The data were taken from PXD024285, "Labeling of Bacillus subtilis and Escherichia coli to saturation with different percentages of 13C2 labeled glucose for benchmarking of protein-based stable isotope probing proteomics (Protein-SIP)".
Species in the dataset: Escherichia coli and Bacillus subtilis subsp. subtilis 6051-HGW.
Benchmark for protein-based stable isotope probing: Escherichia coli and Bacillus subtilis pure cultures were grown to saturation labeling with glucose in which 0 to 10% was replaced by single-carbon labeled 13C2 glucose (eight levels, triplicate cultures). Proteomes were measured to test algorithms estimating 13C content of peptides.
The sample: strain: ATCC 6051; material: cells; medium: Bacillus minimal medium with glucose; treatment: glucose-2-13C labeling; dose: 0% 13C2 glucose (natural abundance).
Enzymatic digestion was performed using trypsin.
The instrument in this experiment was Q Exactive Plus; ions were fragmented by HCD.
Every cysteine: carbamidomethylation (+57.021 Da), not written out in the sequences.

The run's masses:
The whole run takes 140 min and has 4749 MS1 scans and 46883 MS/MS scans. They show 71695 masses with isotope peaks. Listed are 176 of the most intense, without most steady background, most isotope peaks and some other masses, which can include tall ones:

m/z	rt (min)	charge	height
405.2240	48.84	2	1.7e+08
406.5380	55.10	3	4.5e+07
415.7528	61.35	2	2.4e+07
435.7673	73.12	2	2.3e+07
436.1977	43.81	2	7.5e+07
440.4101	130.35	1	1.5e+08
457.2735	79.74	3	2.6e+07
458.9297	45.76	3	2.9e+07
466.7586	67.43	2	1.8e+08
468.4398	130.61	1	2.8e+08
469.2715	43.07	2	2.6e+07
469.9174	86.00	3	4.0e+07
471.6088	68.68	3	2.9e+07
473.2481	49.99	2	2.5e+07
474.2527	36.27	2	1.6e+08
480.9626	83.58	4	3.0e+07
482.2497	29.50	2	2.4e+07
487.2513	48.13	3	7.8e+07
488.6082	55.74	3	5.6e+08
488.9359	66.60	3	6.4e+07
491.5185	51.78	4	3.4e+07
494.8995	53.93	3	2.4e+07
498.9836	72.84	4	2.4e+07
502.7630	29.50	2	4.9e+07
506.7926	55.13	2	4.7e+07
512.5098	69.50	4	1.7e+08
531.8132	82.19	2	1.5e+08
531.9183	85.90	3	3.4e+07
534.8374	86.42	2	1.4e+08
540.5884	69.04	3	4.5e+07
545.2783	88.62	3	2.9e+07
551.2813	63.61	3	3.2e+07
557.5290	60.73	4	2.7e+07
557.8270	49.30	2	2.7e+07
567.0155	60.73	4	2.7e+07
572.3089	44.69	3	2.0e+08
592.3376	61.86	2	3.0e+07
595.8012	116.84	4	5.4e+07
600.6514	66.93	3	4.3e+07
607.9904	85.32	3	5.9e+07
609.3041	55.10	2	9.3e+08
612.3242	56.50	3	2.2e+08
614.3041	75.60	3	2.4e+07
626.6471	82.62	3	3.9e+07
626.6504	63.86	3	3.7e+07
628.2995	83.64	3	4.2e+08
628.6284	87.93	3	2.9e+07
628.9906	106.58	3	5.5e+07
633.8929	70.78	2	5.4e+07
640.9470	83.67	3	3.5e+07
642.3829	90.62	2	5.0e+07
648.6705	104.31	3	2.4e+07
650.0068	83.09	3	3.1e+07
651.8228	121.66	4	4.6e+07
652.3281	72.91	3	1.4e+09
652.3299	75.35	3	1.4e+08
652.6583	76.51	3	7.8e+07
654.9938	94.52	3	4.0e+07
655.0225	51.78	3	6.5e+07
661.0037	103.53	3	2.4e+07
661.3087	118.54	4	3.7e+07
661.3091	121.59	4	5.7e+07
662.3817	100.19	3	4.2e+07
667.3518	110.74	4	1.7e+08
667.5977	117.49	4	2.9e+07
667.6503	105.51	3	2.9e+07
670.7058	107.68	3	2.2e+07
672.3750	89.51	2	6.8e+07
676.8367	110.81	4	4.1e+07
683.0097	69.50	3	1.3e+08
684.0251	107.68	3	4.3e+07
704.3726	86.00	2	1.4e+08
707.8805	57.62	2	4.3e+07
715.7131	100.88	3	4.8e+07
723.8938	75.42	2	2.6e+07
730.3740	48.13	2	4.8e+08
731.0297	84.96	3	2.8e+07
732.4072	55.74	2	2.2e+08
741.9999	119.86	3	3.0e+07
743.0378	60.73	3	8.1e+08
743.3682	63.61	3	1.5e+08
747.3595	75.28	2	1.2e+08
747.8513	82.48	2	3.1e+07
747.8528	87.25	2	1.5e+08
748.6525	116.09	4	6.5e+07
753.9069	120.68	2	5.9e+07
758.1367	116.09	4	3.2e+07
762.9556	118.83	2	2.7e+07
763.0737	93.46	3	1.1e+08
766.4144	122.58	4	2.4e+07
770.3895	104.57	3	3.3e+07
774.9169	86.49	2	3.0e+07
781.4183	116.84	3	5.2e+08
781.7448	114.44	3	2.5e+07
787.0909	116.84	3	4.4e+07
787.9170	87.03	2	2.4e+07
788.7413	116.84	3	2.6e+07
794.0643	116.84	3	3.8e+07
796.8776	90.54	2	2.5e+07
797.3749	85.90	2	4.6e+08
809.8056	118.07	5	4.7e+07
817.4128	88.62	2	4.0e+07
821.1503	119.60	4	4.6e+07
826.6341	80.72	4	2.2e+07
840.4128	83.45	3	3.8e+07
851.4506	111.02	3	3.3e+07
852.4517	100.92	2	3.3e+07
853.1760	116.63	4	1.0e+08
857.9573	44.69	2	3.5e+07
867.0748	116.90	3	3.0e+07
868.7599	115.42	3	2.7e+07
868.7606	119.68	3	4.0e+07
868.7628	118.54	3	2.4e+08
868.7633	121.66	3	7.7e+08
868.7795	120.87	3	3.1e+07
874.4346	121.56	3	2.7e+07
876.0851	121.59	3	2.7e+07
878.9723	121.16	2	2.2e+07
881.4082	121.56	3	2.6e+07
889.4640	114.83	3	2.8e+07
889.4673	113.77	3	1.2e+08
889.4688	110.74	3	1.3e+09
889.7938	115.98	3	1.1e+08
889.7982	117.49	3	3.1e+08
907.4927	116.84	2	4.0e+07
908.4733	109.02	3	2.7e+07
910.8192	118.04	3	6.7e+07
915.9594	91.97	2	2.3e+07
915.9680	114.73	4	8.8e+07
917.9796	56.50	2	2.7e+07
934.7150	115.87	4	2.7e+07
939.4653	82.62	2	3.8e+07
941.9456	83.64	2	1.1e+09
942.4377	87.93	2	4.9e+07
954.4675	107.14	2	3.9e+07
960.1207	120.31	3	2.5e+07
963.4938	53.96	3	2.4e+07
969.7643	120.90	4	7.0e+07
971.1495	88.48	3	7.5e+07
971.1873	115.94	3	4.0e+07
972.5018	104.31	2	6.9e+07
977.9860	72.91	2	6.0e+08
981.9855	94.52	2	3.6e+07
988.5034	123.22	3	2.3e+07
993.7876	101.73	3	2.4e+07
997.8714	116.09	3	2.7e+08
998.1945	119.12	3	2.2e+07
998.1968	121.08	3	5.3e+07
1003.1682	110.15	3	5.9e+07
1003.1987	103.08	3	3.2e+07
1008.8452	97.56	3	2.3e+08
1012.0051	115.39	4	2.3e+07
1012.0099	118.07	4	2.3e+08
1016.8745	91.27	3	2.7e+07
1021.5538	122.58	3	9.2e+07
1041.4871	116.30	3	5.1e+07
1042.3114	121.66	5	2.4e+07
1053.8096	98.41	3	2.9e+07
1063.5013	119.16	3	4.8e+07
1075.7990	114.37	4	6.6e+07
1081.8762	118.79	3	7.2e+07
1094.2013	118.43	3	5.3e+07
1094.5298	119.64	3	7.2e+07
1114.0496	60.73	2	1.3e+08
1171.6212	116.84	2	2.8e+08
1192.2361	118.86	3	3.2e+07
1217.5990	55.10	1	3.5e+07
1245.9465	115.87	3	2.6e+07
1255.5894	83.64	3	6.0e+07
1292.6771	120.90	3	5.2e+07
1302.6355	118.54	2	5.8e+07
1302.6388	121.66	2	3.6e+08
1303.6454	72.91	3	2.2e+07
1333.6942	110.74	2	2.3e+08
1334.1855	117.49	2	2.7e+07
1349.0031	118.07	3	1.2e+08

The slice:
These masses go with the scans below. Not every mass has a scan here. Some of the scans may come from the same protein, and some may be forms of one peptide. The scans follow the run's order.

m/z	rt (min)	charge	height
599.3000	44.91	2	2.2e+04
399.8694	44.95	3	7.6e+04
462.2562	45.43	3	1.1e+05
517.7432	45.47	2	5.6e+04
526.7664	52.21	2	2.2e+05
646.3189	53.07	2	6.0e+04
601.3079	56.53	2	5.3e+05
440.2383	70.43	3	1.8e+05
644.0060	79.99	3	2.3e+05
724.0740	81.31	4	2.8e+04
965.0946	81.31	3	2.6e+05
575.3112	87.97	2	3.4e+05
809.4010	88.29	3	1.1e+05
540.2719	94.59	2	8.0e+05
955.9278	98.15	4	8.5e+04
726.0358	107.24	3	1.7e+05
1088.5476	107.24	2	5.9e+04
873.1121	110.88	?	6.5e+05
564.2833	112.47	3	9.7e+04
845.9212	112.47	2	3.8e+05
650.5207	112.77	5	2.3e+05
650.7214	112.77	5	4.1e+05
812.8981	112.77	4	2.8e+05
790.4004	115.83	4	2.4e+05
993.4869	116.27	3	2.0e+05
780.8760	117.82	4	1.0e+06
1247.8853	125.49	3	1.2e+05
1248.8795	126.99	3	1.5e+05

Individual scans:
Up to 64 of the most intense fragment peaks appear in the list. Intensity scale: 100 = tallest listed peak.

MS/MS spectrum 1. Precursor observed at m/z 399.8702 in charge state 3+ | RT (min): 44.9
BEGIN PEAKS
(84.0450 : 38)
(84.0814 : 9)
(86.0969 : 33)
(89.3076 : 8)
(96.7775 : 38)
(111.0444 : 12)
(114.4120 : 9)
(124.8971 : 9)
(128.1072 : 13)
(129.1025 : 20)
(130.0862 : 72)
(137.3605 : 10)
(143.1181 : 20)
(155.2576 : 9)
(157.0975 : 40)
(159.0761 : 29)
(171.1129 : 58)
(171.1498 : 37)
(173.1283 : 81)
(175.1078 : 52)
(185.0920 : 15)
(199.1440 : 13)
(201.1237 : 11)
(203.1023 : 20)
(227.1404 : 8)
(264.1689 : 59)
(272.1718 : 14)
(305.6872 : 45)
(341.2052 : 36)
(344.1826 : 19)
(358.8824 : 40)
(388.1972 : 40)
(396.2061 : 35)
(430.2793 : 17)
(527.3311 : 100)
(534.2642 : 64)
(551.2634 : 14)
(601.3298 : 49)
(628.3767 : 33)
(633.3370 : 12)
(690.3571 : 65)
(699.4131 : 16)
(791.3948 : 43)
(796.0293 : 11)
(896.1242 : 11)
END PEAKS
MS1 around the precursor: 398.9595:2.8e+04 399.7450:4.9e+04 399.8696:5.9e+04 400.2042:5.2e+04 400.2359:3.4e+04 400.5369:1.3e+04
Peak assignments: 203.1023 y3++ +EEK | 791.3948 y6+ +RVM | 396.2061 y6++ | 159.0761 b2+ +SA | 129.1025 y1-H2O+ | 130.0862 y1-NH3+ | 388.1972 b7-H2O++ | 84.0450 immonium E-H2O | 84.0814 immonium K-NH3
Putative peptide: SAFTRVMEEK 85%

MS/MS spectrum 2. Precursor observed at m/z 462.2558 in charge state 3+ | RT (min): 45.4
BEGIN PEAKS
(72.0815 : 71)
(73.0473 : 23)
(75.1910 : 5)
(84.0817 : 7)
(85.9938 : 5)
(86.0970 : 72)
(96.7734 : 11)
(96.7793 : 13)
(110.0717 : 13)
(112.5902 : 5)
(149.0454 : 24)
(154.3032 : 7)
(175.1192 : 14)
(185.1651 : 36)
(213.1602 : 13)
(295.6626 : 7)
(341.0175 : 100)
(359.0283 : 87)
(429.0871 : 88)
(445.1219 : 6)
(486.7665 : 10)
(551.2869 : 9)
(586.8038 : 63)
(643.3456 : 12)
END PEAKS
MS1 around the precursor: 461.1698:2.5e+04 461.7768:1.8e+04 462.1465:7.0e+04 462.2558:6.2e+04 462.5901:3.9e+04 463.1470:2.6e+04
Peak assignments: 175.1192 y1+ +R | 486.7665 y9++ | 551.2869 y10++ +E | 586.8038 y11++ +A | 643.3456 y12++ +L | 213.1602 b2+ +VL | 185.1651 a2+ | 72.0815 immonium V | 86.0970 immonium L/I
Putative peptide: VLAEGGREEGIVR 65%; else VLAEGGREEGLVR 25%
The I/L forms fit the peaks equally well.

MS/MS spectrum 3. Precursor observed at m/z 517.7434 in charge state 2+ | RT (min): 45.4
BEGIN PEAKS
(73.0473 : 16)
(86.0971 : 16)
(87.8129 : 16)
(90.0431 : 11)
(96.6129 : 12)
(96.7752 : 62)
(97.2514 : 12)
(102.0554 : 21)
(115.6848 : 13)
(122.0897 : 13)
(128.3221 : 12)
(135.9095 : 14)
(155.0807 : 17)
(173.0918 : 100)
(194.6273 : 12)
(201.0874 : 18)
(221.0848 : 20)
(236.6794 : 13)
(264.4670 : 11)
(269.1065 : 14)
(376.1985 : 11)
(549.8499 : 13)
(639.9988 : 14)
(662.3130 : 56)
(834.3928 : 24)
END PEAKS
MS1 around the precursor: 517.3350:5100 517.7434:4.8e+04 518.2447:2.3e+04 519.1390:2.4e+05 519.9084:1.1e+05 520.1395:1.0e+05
Peak assignments: 662.3130 y5+ | 834.3928 y7+ +TA | 201.0874 b2+ +AE | 173.0918 a2+ | 102.0554 immonium E
Putative peptide: AETAWEEAK 90%

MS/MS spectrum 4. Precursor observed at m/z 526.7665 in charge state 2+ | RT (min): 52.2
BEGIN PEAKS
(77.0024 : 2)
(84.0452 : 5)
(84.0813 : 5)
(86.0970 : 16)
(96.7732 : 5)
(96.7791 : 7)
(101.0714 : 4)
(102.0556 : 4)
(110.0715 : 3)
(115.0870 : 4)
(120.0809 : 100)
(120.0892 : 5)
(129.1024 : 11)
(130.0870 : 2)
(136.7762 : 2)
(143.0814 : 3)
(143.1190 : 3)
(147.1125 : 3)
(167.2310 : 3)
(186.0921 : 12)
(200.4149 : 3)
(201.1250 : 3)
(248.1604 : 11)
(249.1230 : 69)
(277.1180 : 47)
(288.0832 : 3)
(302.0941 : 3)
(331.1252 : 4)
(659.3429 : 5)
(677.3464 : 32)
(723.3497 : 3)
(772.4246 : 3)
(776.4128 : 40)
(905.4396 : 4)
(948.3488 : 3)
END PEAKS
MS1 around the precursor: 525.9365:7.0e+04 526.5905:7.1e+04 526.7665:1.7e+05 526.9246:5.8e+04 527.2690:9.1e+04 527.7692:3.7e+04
Peak assignments: 147.1125 y1+ +K | 677.3464 y6+ | 776.4128 y7+ +V | 277.1180 b2+ +EF | 129.1024 y1-H2O+ | 130.0870 y1-NH3+ | 659.3429 y6-H2O+ | 102.0556 a1+ | 249.1230 a2+ | 201.1250 internal LS | 331.1252 internal SEN | 84.0452 immonium E-H2O | 84.0813 immonium K-NH3 | 86.0970 immonium L/I | 120.0809 immonium F
Putative peptide: EFVSENLSK 90%

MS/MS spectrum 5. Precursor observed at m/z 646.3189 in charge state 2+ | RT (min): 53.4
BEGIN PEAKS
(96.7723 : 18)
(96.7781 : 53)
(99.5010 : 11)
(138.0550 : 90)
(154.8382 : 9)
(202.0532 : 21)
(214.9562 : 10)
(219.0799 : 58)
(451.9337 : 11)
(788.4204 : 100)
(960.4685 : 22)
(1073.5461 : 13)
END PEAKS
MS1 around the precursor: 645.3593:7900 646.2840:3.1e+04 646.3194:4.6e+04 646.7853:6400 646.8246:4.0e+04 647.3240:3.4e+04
Peak assignments: 1073.5461 y9+ | 219.0799 b2+ +MS
Putative peptide: MSDGEKQEVLR 45%

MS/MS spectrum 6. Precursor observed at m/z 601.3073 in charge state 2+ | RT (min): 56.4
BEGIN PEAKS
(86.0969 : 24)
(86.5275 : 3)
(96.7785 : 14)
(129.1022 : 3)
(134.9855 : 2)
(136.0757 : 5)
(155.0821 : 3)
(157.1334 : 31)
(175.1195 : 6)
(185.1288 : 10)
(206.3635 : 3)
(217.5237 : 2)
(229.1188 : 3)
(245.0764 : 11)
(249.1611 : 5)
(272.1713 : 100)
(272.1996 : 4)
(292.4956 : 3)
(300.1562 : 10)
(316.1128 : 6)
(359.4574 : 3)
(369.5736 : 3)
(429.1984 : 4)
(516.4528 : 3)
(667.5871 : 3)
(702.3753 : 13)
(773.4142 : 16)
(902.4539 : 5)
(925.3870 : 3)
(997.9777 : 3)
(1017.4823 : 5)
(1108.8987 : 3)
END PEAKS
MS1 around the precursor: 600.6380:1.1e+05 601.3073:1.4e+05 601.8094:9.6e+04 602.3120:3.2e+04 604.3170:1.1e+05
Peak assignments: 175.1195 y1+ +R | 272.1713 y2+ +P | 702.3753 y6+ | 773.4142 y7+ +A | 902.4539 y8+ +E | 1017.4823 y9+ +D | 185.1288 b2+ +AL | 300.1562 b3+ +D | 429.1984 b4+ +E | 157.1334 a2+ | 229.1188 internal LD | 245.0764 internal DE | 316.1128 internal DEA | 86.0969 immonium L/I
Putative peptide: ALDEATTIDPR 99%

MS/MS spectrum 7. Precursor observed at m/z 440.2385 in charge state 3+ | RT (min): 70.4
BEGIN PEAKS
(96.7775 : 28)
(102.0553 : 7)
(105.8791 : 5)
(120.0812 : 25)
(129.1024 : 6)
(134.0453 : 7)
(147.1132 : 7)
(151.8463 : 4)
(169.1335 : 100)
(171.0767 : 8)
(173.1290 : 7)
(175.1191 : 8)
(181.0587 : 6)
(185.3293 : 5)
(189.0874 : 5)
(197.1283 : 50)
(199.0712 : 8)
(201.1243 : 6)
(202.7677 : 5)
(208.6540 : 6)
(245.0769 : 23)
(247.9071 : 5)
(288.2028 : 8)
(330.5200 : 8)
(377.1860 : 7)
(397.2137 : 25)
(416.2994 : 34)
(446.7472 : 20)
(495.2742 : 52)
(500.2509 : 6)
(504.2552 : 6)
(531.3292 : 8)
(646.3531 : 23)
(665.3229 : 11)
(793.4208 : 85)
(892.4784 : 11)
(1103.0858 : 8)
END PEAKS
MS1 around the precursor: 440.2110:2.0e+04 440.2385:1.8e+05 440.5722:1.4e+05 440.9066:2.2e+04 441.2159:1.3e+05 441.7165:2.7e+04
Peak assignments: 147.1132 y1+ +K | 416.2994 y3+ +IR | 208.6540 y3++ | 531.3292 y4+ +D | 646.3531 y5+ +D | 793.4208 y6+ +F | 397.2137 y6++ | 446.7472 y7++ +V | 495.2742 y8++ +P | 330.5200 y8+++ | 129.1024 y1-H2O+ | 199.0712 b2-H2O+ | 102.0553 a1+ | 189.0874 a2+ | 169.1335 internal PV-CO | 173.1290 internal SI-CO | 197.1283 internal PV | 201.1243 internal SI | 500.2509 internal DDIR | 120.0812 immonium F
Putative peptide: ESIPVFDDIRK 99%

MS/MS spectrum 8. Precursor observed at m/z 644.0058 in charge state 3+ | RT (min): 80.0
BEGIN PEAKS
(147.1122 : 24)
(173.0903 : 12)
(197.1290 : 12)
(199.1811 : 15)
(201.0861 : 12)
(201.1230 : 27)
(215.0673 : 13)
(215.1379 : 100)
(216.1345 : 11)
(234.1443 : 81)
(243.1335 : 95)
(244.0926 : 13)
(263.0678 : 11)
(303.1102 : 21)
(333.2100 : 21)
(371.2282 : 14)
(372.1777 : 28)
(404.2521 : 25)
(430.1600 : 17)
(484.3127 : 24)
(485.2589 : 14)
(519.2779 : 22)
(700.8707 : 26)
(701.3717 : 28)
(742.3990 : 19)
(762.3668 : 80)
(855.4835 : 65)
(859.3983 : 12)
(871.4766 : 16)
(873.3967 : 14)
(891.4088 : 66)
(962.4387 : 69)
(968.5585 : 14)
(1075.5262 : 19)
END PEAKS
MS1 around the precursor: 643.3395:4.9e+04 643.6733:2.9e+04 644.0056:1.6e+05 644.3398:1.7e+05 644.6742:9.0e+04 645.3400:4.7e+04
Peak assignments: 147.1122 y1+ +K | 234.1443 y2+ +S | 333.2100 y3+ +V | 404.2521 y4+ +A | 519.2779 y5+ +D | 762.3668 y7+ +NE | 891.4088 y8+ +E | 962.4387 y9+ +A | 1075.5262 y10+ +L | 243.1335 b2+ +IE | 372.1777 b3+ +E | 485.2589 b4+ +L | 742.3990 b6+ +KE | 855.4835 b7+ +L | 968.5585 b8+ +L | 216.1345 y2-H2O+ | 873.3967 y8-H2O+ | 215.1379 a2+ | 173.0903 internal AE-CO | 201.0861 internal AE | 244.0926 internal EN | 371.2282 internal ELK | 430.1600 internal NEDA | 484.3127 internal LKEL
Putative peptide: IEELKELLAENEDAVSK 99%

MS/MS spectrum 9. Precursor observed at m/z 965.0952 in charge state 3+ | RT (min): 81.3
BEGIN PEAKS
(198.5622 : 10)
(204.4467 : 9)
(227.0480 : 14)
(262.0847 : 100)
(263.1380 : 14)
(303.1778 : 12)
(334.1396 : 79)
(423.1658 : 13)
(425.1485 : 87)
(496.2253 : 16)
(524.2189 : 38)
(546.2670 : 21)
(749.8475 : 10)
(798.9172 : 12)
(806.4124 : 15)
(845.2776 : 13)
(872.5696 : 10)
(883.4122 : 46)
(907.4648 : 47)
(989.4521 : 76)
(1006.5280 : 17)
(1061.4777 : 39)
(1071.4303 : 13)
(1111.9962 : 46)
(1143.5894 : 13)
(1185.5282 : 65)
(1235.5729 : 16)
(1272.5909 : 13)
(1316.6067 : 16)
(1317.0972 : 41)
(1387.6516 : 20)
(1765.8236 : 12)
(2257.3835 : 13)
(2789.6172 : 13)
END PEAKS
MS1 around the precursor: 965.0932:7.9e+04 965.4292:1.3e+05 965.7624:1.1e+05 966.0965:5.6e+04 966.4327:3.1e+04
Peak assignments: 303.1778 y3+ +GAR | 546.2670 y5+ +NE | 806.4124 y7+ +FI | 907.4648 y8+ +T | 1006.5280 y9+ +V | 1143.5894 y10+ +H | 1387.6516 y12+ +DE | 1765.8236 y15+ +SYQ | 883.4122 y15++ | 989.4521 y17++ +PD | 1061.4777 y19++ +GS | 1111.9962 y20++ +T | 1185.5282 y21++ +F | 1316.6067 y23++ +YV | 262.0847 b2+ +TC | 425.1485 b3+ +Y | 524.2189 b4+ +V | 749.8475 y13-NH3++ | 496.2253 a4+ | 263.1380 internal YV | 1317.0972 y23++ isotope
Putative peptide: TCYVFTGSPDSYQDEHVTFINEGAR 99%

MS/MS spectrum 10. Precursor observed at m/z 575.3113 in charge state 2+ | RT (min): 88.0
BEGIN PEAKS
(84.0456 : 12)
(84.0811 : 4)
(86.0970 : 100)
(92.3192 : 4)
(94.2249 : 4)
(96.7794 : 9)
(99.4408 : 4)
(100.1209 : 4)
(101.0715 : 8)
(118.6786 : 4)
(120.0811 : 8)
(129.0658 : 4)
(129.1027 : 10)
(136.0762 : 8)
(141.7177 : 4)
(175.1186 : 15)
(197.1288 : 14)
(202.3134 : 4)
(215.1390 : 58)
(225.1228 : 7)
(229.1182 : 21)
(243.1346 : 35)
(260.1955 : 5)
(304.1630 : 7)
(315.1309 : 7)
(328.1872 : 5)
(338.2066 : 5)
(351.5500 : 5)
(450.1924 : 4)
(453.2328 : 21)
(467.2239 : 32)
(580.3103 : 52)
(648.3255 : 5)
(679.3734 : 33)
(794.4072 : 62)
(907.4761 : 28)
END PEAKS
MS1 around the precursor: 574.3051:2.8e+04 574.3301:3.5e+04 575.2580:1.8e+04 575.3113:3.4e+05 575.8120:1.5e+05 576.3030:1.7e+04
Peak assignments: 175.1186 y1+ +R | 304.1630 y2+ +E | 467.2239 y3+ +Y | 580.3103 y4+ +L | 679.3734 y5+ +V | 794.4072 y6+ +D | 907.4761 y7+ +I | 243.1346 b2+ +EL | 450.1924 y3-NH3+ | 225.1228 b2-H2O+ | 338.2066 b3-H2O+ | 453.2328 b4-H2O+ | 215.1390 a2+ | 229.1182 internal ID | 328.1872 internal IDV | 84.0456 immonium E-H2O | 86.0970 immonium L/I | 136.0762 immonium Y
Putative peptide: ELIDVLYER 99%

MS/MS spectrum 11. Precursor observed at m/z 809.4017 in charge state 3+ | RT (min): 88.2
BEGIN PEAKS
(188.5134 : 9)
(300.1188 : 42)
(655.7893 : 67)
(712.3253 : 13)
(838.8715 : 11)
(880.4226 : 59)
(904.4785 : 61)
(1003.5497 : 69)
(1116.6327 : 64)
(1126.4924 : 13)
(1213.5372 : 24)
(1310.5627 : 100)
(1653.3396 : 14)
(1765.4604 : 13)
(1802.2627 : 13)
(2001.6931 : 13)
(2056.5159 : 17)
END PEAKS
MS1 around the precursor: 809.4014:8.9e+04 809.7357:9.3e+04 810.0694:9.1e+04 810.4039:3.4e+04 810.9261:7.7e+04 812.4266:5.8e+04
Peak assignments: 880.4226 y8+ | 1126.4924 y10+ +DM | 1213.5372 y11+ +S | 1310.5627 y12+ +P | 655.7893 y12++ | 712.3253 y13++ +L | 904.4785 b8+ | 1003.5497 b9+ +V | 1116.6327 b10+ +L | 300.1188 internal PSD
Putative peptide: KSPFTTIEVLPSDMGGNYDNLK 90%

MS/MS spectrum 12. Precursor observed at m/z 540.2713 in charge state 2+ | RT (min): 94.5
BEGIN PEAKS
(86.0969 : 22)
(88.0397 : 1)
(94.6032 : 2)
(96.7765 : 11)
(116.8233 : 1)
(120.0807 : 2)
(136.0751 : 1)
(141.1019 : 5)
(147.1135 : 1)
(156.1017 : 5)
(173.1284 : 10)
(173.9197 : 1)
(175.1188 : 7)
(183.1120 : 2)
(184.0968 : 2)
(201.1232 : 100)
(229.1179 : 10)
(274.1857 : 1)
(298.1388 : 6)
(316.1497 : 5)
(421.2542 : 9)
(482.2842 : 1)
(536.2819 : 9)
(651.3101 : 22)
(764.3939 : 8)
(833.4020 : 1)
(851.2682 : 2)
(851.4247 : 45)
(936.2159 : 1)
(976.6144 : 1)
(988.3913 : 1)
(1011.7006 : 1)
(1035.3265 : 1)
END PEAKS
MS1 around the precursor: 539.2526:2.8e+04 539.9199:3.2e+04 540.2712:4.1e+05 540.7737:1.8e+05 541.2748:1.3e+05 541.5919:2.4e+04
Peak assignments: 175.1188 y1+ +R | 274.1857 y2+ +V | 421.2542 y3+ +F | 536.2819 y4+ +D | 651.3101 y5+ +D | 764.3939 y6+ +L | 851.4247 y7+ +S | 229.1179 b2+ +DI | 316.1497 b3+ +S | 298.1388 b3-H2O+ | 88.0397 a1+ | 201.1232 a2+ | 86.0969 immonium L/I | 120.0807 immonium F
Putative peptide: DISLDDFVR 99%

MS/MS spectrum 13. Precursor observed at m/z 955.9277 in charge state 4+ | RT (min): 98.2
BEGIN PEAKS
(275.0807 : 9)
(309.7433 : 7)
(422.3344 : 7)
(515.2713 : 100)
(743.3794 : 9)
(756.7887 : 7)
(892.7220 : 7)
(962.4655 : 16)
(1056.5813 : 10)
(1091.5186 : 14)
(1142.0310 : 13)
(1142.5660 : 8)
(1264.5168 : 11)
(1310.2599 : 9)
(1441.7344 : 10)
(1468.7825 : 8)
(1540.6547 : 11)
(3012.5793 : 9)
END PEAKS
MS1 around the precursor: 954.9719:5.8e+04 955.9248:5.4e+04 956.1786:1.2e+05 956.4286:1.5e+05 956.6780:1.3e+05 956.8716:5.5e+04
Peak assignments: 515.2713 y4+ | 743.3794 y6+ +ID | 1056.5813 y9+ +SLI | 1468.7825 y13+ | 962.4655 y17++ | 1091.5186 y20++ +GSN | 1142.0310 y21++ +T | 275.0807 internal CN
Putative peptide: AIENQCFVAACNCTGSNPDNEFAGHSLIIDPWGR 60%

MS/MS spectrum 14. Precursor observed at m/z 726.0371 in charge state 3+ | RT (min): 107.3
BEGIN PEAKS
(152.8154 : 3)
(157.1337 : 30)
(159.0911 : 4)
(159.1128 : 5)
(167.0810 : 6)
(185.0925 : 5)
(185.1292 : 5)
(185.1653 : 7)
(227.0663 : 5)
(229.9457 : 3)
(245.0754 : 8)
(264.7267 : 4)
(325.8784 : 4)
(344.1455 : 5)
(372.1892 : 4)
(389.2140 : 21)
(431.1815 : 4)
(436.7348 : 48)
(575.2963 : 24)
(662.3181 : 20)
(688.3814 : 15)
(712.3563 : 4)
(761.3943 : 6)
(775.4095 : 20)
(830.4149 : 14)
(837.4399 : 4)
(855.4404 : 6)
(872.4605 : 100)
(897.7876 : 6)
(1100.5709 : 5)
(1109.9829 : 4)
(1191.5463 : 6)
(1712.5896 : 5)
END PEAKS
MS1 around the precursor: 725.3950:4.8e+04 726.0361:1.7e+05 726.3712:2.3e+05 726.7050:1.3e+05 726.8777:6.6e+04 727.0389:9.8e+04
Peak assignments: 389.2140 y3+ +NQK | 575.2963 y4+ +W | 688.3814 y5+ +L | 775.4095 y6+ +S | 872.4605 y7+ +P | 436.7348 y7++ | 1100.5709 y9+ +DL | 185.1292 b2+ +AI | 662.3181 b6+ | 761.3943 b7+ +V | 1191.5463 b11+ | 372.1892 y3-NH3+ | 855.4404 y7-NH3+ | 830.4149 b8-H2O+ | 157.1337 a2+ | 167.0810 internal PS-H2O | 185.0925 internal PS | 227.0663 internal ED-H2O | 245.0754 internal ED | 344.1455 internal VED | 159.0911 immonium W
Putative peptide: AIFSNEVSVEDLPSLWNQK 99%

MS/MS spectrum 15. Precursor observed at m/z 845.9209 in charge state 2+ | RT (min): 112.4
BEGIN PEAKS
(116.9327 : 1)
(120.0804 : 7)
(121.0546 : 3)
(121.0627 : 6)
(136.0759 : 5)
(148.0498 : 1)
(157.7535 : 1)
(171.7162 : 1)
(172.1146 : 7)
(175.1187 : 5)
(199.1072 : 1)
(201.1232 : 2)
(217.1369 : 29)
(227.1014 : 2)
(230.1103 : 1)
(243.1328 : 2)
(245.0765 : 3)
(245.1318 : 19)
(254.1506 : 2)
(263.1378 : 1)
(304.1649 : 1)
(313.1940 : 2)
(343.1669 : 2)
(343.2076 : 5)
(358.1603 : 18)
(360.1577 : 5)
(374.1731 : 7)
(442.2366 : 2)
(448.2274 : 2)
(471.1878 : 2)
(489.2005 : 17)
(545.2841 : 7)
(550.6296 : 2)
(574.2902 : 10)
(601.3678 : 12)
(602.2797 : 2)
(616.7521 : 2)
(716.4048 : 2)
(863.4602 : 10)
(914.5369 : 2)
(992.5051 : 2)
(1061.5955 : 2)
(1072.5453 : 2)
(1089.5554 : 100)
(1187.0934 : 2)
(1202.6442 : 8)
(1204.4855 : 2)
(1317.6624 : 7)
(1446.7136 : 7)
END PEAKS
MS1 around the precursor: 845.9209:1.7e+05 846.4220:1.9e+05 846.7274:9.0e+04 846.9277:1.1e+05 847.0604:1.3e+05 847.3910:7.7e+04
Peak assignments: 175.1187 y1+ +R | 304.1649 y2+ +E | 601.3678 y5+ +ALL | 863.4602 y7+ +FD | 992.5051 y8+ +E | 1089.5554 y9+ +P | 545.2841 y9++ | 1202.6442 y10+ +L | 1317.6624 y11+ +D | 1446.7136 y12+ +E | 245.1318 b2+ +ML | 374.1731 b3+ +E | 489.2005 b4+ +D | 602.2797 b5+ +L | 1072.5453 y9-NH3+ | 471.1878 b4-H2O+ | 217.1369 a2+ | 574.2902 a5+ | 199.1072 internal PE-CO | 227.1014 internal PE | 243.1328 internal LE | 245.0765 internal ED | 358.1603 internal LED | 120.0804 immonium F
Putative peptide: MLEDLPEFDALLER 99%

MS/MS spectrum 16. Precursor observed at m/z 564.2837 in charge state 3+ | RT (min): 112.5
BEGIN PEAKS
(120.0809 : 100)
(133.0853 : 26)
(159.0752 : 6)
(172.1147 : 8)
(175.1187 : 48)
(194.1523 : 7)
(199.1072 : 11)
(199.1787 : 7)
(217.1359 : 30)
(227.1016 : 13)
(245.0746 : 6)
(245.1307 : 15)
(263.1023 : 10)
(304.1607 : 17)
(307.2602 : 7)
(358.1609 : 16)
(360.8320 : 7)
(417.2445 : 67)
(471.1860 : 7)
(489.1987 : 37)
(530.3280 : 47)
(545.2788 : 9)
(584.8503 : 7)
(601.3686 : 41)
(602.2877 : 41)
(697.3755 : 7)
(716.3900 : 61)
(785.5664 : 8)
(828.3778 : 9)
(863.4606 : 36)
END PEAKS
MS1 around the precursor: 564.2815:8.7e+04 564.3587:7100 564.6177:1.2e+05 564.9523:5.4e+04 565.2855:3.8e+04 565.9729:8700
Same neutral mass as scan 15, in a different charge state and at about the same time. Shared peaks include that scan's b2+, b4+, b5+, y1+, y2+, y5+, y7+ and y9++.
Peak assignments: 175.1187 y1+ +R | 304.1607 y2+ +E | 417.2445 y3+ +L | 530.3280 y4+ +L | 601.3686 y5+ +A | 716.3900 y6+ +D | 863.4606 y7+ +F | 545.2788 y9++ +PE | 245.1307 b2+ +ML | 489.1987 b4+ +ED | 602.2877 b5+ +L | 828.3778 b7+ +PE | 471.1860 b4-H2O+ | 217.1359 a2+ | 199.1072 internal PE-CO | 227.1016 internal PE | 245.0746 internal ED | 263.1023 internal FD | 358.1609 internal LED | 120.0809 immonium F
Putative peptide: MLEDLPEFDALLER 99%

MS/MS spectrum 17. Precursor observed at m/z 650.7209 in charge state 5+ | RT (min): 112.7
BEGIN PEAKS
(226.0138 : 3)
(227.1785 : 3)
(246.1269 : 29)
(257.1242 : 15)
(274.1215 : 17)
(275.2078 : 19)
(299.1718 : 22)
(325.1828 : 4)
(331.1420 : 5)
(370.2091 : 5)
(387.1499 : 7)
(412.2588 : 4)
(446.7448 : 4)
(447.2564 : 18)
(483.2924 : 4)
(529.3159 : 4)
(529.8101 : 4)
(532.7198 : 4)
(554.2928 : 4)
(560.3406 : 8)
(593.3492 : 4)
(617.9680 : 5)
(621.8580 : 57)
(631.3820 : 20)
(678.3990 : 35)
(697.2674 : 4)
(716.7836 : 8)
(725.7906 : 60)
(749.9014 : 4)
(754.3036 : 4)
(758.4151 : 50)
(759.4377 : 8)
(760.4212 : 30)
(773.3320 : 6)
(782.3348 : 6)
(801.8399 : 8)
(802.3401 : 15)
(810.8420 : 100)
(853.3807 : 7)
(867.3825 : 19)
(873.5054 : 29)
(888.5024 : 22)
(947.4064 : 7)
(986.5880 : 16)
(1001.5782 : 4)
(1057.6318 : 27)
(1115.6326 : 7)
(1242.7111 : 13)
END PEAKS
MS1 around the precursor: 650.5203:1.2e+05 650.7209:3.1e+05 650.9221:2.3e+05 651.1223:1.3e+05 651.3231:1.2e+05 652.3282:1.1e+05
Peak assignments: 275.2078 y2+ +KK | 447.2564 y4+ +GD | 560.3406 y5+ +L | 631.3820 y6+ +A | 760.4212 y7+ +E | 873.5054 y8+ +L | 986.5880 y9+ +L | 1057.6318 y10+ +A | 529.3159 y10++ | 593.3492 y11++ +Q | 1242.7111 y12+ +G | 621.8580 y12++ | 678.3990 y13++ +L | 758.4151 y14++ +C | 387.1499 b4+ | 725.7906 b13++ | 782.3348 b14++ +I | 810.8420 b15++ +G | 867.3825 b16++ +I | 947.4064 b17++ +C | 749.9014 y14-NH3++ | 716.7836 b13-H2O++ | 773.3320 b14-H2O++ | 801.8399 b15-H2O++ | 246.1269 internal IC-CO | 257.1242 internal GQA | 274.1215 internal IC | 299.1718 internal LGQ | 331.1420 internal GIC | 370.2091 internal LGQA | 802.3401 b15-H2O++ isotope
Putative peptide: GDVDIDDHHTTEDIGICLGQALLEALGDKK isolated at M+1 99%

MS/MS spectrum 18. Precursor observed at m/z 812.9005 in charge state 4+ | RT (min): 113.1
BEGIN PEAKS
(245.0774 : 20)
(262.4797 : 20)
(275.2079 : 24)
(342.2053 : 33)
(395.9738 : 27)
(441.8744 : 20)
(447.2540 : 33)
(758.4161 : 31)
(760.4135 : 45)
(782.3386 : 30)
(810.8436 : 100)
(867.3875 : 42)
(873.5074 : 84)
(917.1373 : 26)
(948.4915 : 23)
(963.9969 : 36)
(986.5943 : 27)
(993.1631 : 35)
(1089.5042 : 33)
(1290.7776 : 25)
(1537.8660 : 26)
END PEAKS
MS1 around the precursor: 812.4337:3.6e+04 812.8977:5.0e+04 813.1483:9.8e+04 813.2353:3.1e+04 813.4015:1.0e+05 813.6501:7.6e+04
Peak assignments: 275.2079 y2+ +KK | 447.2540 y4+ +GD | 760.4135 y7+ +EAL | 873.5074 y8+ +L | 986.5943 y9+ +L | 758.4161 y14++ | 917.1373 y25+++ | 993.1631 y27+++ +DI | 782.3386 b14++ | 810.8436 b15++ +G | 867.3875 b16++ +I | 245.0774 internal ED
Putative peptide: GDVDIDDHHTTEDIGICLGQALLEALGDKK 90%

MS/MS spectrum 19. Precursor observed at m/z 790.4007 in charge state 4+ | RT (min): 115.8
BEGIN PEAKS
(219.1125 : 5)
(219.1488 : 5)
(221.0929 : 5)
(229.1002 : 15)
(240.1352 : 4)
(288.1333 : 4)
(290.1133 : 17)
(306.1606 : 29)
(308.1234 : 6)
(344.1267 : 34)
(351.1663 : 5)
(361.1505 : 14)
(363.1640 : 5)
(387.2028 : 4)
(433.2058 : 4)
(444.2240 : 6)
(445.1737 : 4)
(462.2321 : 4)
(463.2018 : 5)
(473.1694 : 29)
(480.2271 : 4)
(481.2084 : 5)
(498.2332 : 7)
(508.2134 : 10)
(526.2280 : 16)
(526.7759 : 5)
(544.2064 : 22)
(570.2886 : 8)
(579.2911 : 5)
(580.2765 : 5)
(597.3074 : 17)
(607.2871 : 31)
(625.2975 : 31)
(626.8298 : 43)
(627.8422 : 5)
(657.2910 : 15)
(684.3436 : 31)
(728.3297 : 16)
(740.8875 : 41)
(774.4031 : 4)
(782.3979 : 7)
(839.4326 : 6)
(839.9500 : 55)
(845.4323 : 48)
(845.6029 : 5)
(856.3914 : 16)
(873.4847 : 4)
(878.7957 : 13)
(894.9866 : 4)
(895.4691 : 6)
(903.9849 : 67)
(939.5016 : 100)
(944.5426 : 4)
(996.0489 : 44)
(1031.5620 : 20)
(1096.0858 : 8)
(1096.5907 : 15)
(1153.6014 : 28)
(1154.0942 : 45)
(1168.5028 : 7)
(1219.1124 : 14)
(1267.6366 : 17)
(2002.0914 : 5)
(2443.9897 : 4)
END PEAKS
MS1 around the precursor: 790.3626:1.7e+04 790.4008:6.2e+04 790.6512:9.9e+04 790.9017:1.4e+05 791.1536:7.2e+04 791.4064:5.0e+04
Peak assignments: 306.1606 y2+ +MR | 782.3979 y6+ | 526.7759 y8++ +NR | 570.2886 y9++ +S | 626.8298 y10++ +L | 684.3436 y11++ +D | 740.8875 y12++ +I | 839.9500 y14++ +VV | 903.9849 y15++ +Q | 939.5016 y16++ +A | 996.0489 y17++ +L | 1031.5620 y18++ +A | 1096.0858 y19++ +E | 1153.6014 y20++ +D | 1219.1124 y21++ +M | 1267.6366 y22++ +P | 845.4323 y22+++ | 221.0929 b2+ +YG | 308.1234 b3+ +S | 526.2280 b5+ +AF | 625.2975 b6+ +V | 1168.5028 b11+ | 894.9866 y15-H2O++ | 895.4691 y15-NH3++ | 290.1133 b3-H2O+ | 361.1505 b4-H2O+ | 508.2134 b5-H2O+ | 607.2871 b6-H2O+ | 498.2332 a5+ | 219.1125 internal AF | 229.1002 internal PM | 344.1267 internal PMD | 363.1640 internal GSAF | 473.1694 internal PMDE | 544.2064 internal PMDEA | 657.2910 internal PMDEAL | 1096.5907 y19++ isotope | 1154.0942 y20++ isotope
Putative peptide: YGSAFVPMDEALAQVVIDLSNRPHLEMR 99%

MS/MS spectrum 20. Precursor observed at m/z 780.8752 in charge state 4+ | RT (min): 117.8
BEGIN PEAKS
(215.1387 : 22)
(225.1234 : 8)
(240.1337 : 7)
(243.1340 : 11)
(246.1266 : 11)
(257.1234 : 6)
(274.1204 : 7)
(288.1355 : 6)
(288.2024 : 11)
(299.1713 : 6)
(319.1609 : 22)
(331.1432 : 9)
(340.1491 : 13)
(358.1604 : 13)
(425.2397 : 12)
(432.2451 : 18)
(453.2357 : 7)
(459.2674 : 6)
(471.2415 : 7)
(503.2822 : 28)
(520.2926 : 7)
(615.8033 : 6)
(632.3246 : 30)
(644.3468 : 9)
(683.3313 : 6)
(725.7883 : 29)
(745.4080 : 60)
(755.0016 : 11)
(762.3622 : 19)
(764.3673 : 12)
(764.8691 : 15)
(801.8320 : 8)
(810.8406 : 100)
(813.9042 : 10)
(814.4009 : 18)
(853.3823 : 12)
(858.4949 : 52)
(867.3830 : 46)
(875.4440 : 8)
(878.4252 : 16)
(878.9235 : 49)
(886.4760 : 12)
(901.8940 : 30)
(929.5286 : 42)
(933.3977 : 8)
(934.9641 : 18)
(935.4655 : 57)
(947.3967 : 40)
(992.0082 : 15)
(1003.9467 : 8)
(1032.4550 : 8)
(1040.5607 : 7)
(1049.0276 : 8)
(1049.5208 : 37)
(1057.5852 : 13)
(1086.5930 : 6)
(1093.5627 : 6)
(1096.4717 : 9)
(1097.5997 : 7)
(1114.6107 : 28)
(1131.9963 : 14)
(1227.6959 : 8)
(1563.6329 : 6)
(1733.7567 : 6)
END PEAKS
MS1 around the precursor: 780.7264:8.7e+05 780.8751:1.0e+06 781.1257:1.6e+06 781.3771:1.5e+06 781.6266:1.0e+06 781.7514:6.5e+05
Relative to scan 18, this peptide measures about 128.10 Da lighter. The peaks in common include scan 18's b15++ and b16++. Moved by the same mass: that scan's y4+ to 319.1609 (y3+ here), y7+ to 632.3246 (y6+ here), y8+ to 745.4080 (y7+ here), y9+ to 858.4949 (y8+ here).
Peak assignments: 319.1609 y3+ +GDK | 432.2451 y4+ +L | 503.2822 y5+ +A | 632.3246 y6+ +E | 745.4080 y7+ +L | 858.4949 y8+ +L | 929.5286 y9+ +A | 1057.5852 y10+ +Q | 1114.6107 y11+ +G | 1227.6959 y12+ +L | 725.7883 b13++ | 810.8406 b15++ +IG | 1733.7567 b16+ +I | 867.3830 b16++ | 947.3967 b17++ +C | 1003.9467 b18++ +L | 1032.4550 b19++ +G | 1096.4717 b20++ +Q | 1131.9963 b21++ +A | 755.0016 b21+++ | 1040.5607 y10-NH3+ | 520.2926 y10-H2O++ | 801.8320 b15-H2O++ | 215.1387 internal LE-CO | 225.1234 internal LE-H2O | 243.1340 internal LE | 246.1266 internal IC-CO | 257.1234 internal GQA | 274.1204 internal IC | 299.1713 internal LGQ | 331.1432 internal GIC | 340.1491 internal EDI-H2O | 358.1604 internal EDI
Putative peptide: GDVDIDDHHTTEDIGICLGQALLEALGDK 99%
Probable co-eluting peptide: GTFIIDPDGVIQTVEINAGGIGR, charge 3, m/z 781.42; its peaks: 459.2674 y5+ | 644.3468 y7+ | 886.4760 y9+ | 1086.5930 y11+

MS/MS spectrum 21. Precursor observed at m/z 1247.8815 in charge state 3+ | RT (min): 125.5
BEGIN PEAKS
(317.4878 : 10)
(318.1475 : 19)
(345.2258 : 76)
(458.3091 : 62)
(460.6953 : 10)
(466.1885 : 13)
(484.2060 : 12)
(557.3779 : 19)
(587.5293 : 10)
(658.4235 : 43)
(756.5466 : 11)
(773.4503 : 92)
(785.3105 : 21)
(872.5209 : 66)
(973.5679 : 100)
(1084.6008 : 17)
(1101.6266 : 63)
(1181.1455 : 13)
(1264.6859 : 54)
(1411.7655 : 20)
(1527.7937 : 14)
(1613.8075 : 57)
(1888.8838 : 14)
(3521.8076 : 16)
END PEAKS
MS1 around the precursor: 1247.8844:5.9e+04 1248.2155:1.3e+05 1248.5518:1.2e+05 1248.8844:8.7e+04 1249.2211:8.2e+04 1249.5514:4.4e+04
Peak assignments: 345.2258 y3+ +LGR | 458.3091 y4+ +I | 557.3779 y5+ +V | 658.4235 y6+ +T | 773.4503 y7+ +D | 872.5209 y8+ +V | 973.5679 y9+ +T | 1101.6266 y10+ +Q | 1264.6859 y11+ +Y | 1411.7655 y12+ +F | 1613.8075 y14+ +SD | 1084.6008 y10-NH3+ | 484.2060 b5-H2O+ | 785.3105 b7-H2O+
Putative peptide: EDGSIDWLDEFEGEGDNGYSDFYQTVDTVILGR 90%

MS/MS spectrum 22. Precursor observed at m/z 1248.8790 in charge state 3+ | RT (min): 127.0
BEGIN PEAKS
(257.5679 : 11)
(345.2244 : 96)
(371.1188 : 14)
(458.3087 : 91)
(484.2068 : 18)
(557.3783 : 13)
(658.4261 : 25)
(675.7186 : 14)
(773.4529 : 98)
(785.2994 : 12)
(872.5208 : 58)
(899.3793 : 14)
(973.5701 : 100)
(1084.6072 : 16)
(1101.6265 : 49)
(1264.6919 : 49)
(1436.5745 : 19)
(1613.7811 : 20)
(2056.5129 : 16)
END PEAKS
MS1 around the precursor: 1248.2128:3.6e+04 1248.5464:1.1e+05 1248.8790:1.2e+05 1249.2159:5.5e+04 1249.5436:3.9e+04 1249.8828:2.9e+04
Peak assignments: 345.2244 y3+ +LGR | 458.3087 y4+ +I | 557.3783 y5+ +V | 658.4261 y6+ +T | 773.4529 y7+ +D | 872.5208 y8+ +V | 973.5701 y9+ +T | 1101.6265 y10+ +Q | 1264.6919 y11+ +Y | 1436.5745 b12+ | 1084.6072 y10-NH3+ | 371.1188 b4-H2O+ | 484.2068 b5-H2O+
Putative peptide: EDGSIDWLDEFEGEGDN(+0.98)GYSDFYQTVDTVILGR isolated at M+2 90%

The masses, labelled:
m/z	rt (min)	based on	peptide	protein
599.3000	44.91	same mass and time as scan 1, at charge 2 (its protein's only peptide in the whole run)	SAFTRVMEEK	Permease IIC component (A0AAP1H5T3) (rests on one peptide)
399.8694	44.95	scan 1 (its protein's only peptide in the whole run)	SAFTRVMEEK	Permease IIC component (A0AAP1H5T3) (rests on one peptide)
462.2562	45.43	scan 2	VLAEGGREEGIVR (I or L uncertain)	mtnU
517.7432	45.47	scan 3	AETAWEEAK	ypwA
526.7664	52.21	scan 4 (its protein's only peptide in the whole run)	EFVSENLSK	nrdI (rests on one peptide)
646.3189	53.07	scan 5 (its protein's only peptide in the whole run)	MSDGEKQEVLR (only a guess)	ydhL, if the peptide is right (rests on one peptide)
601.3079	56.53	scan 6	ALDEATTIDPR	hisB
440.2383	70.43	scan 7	ESIPVFDDIRK	mtnU
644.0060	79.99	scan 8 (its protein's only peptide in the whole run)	IEELKELLAENEDAVSK	yrhD (rests on one peptide)
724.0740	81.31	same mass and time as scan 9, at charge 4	TCYVFTGSPDSYQDEHVTFINEGAR	ywjB
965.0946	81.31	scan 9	TCYVFTGSPDSYQDEHVTFINEGAR	ywjB
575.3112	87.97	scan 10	ELIDVLYER	ypwA
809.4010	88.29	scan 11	KSPFTTIEVLPSDMGGNYDNLK	lipA
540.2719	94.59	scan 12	DISLDDFVR	ypwA
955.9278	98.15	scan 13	AIENQCFVAACNCTGSNPDNEFAGHSLIIDPWGR (uncertain)	mtnU, if the peptide is right
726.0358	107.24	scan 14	AIFSNEVSVEDLPSLWNQK	ypwA
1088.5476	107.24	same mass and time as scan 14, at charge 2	AIFSNEVSVEDLPSLWNQK	ypwA
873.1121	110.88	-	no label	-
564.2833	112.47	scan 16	MLEDLPEFDALLER	ypwA
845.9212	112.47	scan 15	MLEDLPEFDALLER	ypwA
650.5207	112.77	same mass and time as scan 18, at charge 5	GDVDIDDHHTTEDIGICLGQALLEALGDKK	hisB
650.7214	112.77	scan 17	GDVDIDDHHTTEDIGICLGQALLEALGDKK isolated at M+1	hisB
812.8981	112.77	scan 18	GDVDIDDHHTTEDIGICLGQALLEALGDKK	hisB
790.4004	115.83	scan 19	YGSAFVPMDEALAQVVIDLSNRPHLEMR	hisB
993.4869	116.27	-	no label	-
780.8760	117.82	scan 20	GDVDIDDHHTTEDIGICLGQALLEALGDK	hisB
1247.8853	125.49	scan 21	EDGSIDWLDEFEGEGDNGYSDFYQTVDTVILGR	ywjB
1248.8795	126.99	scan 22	EDGSIDWLDEFEGEGDN(+0.98)GYSDFYQTVDTVILGR isolated at M+2	ywjB

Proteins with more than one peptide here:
- Scans 2 and 7: 2 peptides of 2-oxoglutaramate amidase (mtnU, O31664). These scans cover residues 221-233 and 246-256 of its 259 residues. Scan 13 may belong here too.
- Scans 3, 10, 12, 14, 15 and 16: 5 peptides of Carboxypeptidase 1 (ypwA, P50848). These scans cover residues 65-73, 113-121, 329-337, 369-387 and 434-447 of its 501 residues.
- Scans 6, 17, 18, 19 and 20: 4 peptides of Imidazoleglycerol-phosphate dehydratase (hisB, O34683). These scans cover residues 57-86, 91-118 and 173-183 of its 194 residues.
- Scans 9, 21 and 22: 2 peptides of Uncharacterized protein YwjB (ywjB, P45862). These scans cover residues 20-52 and 71-95 of its 174 residues.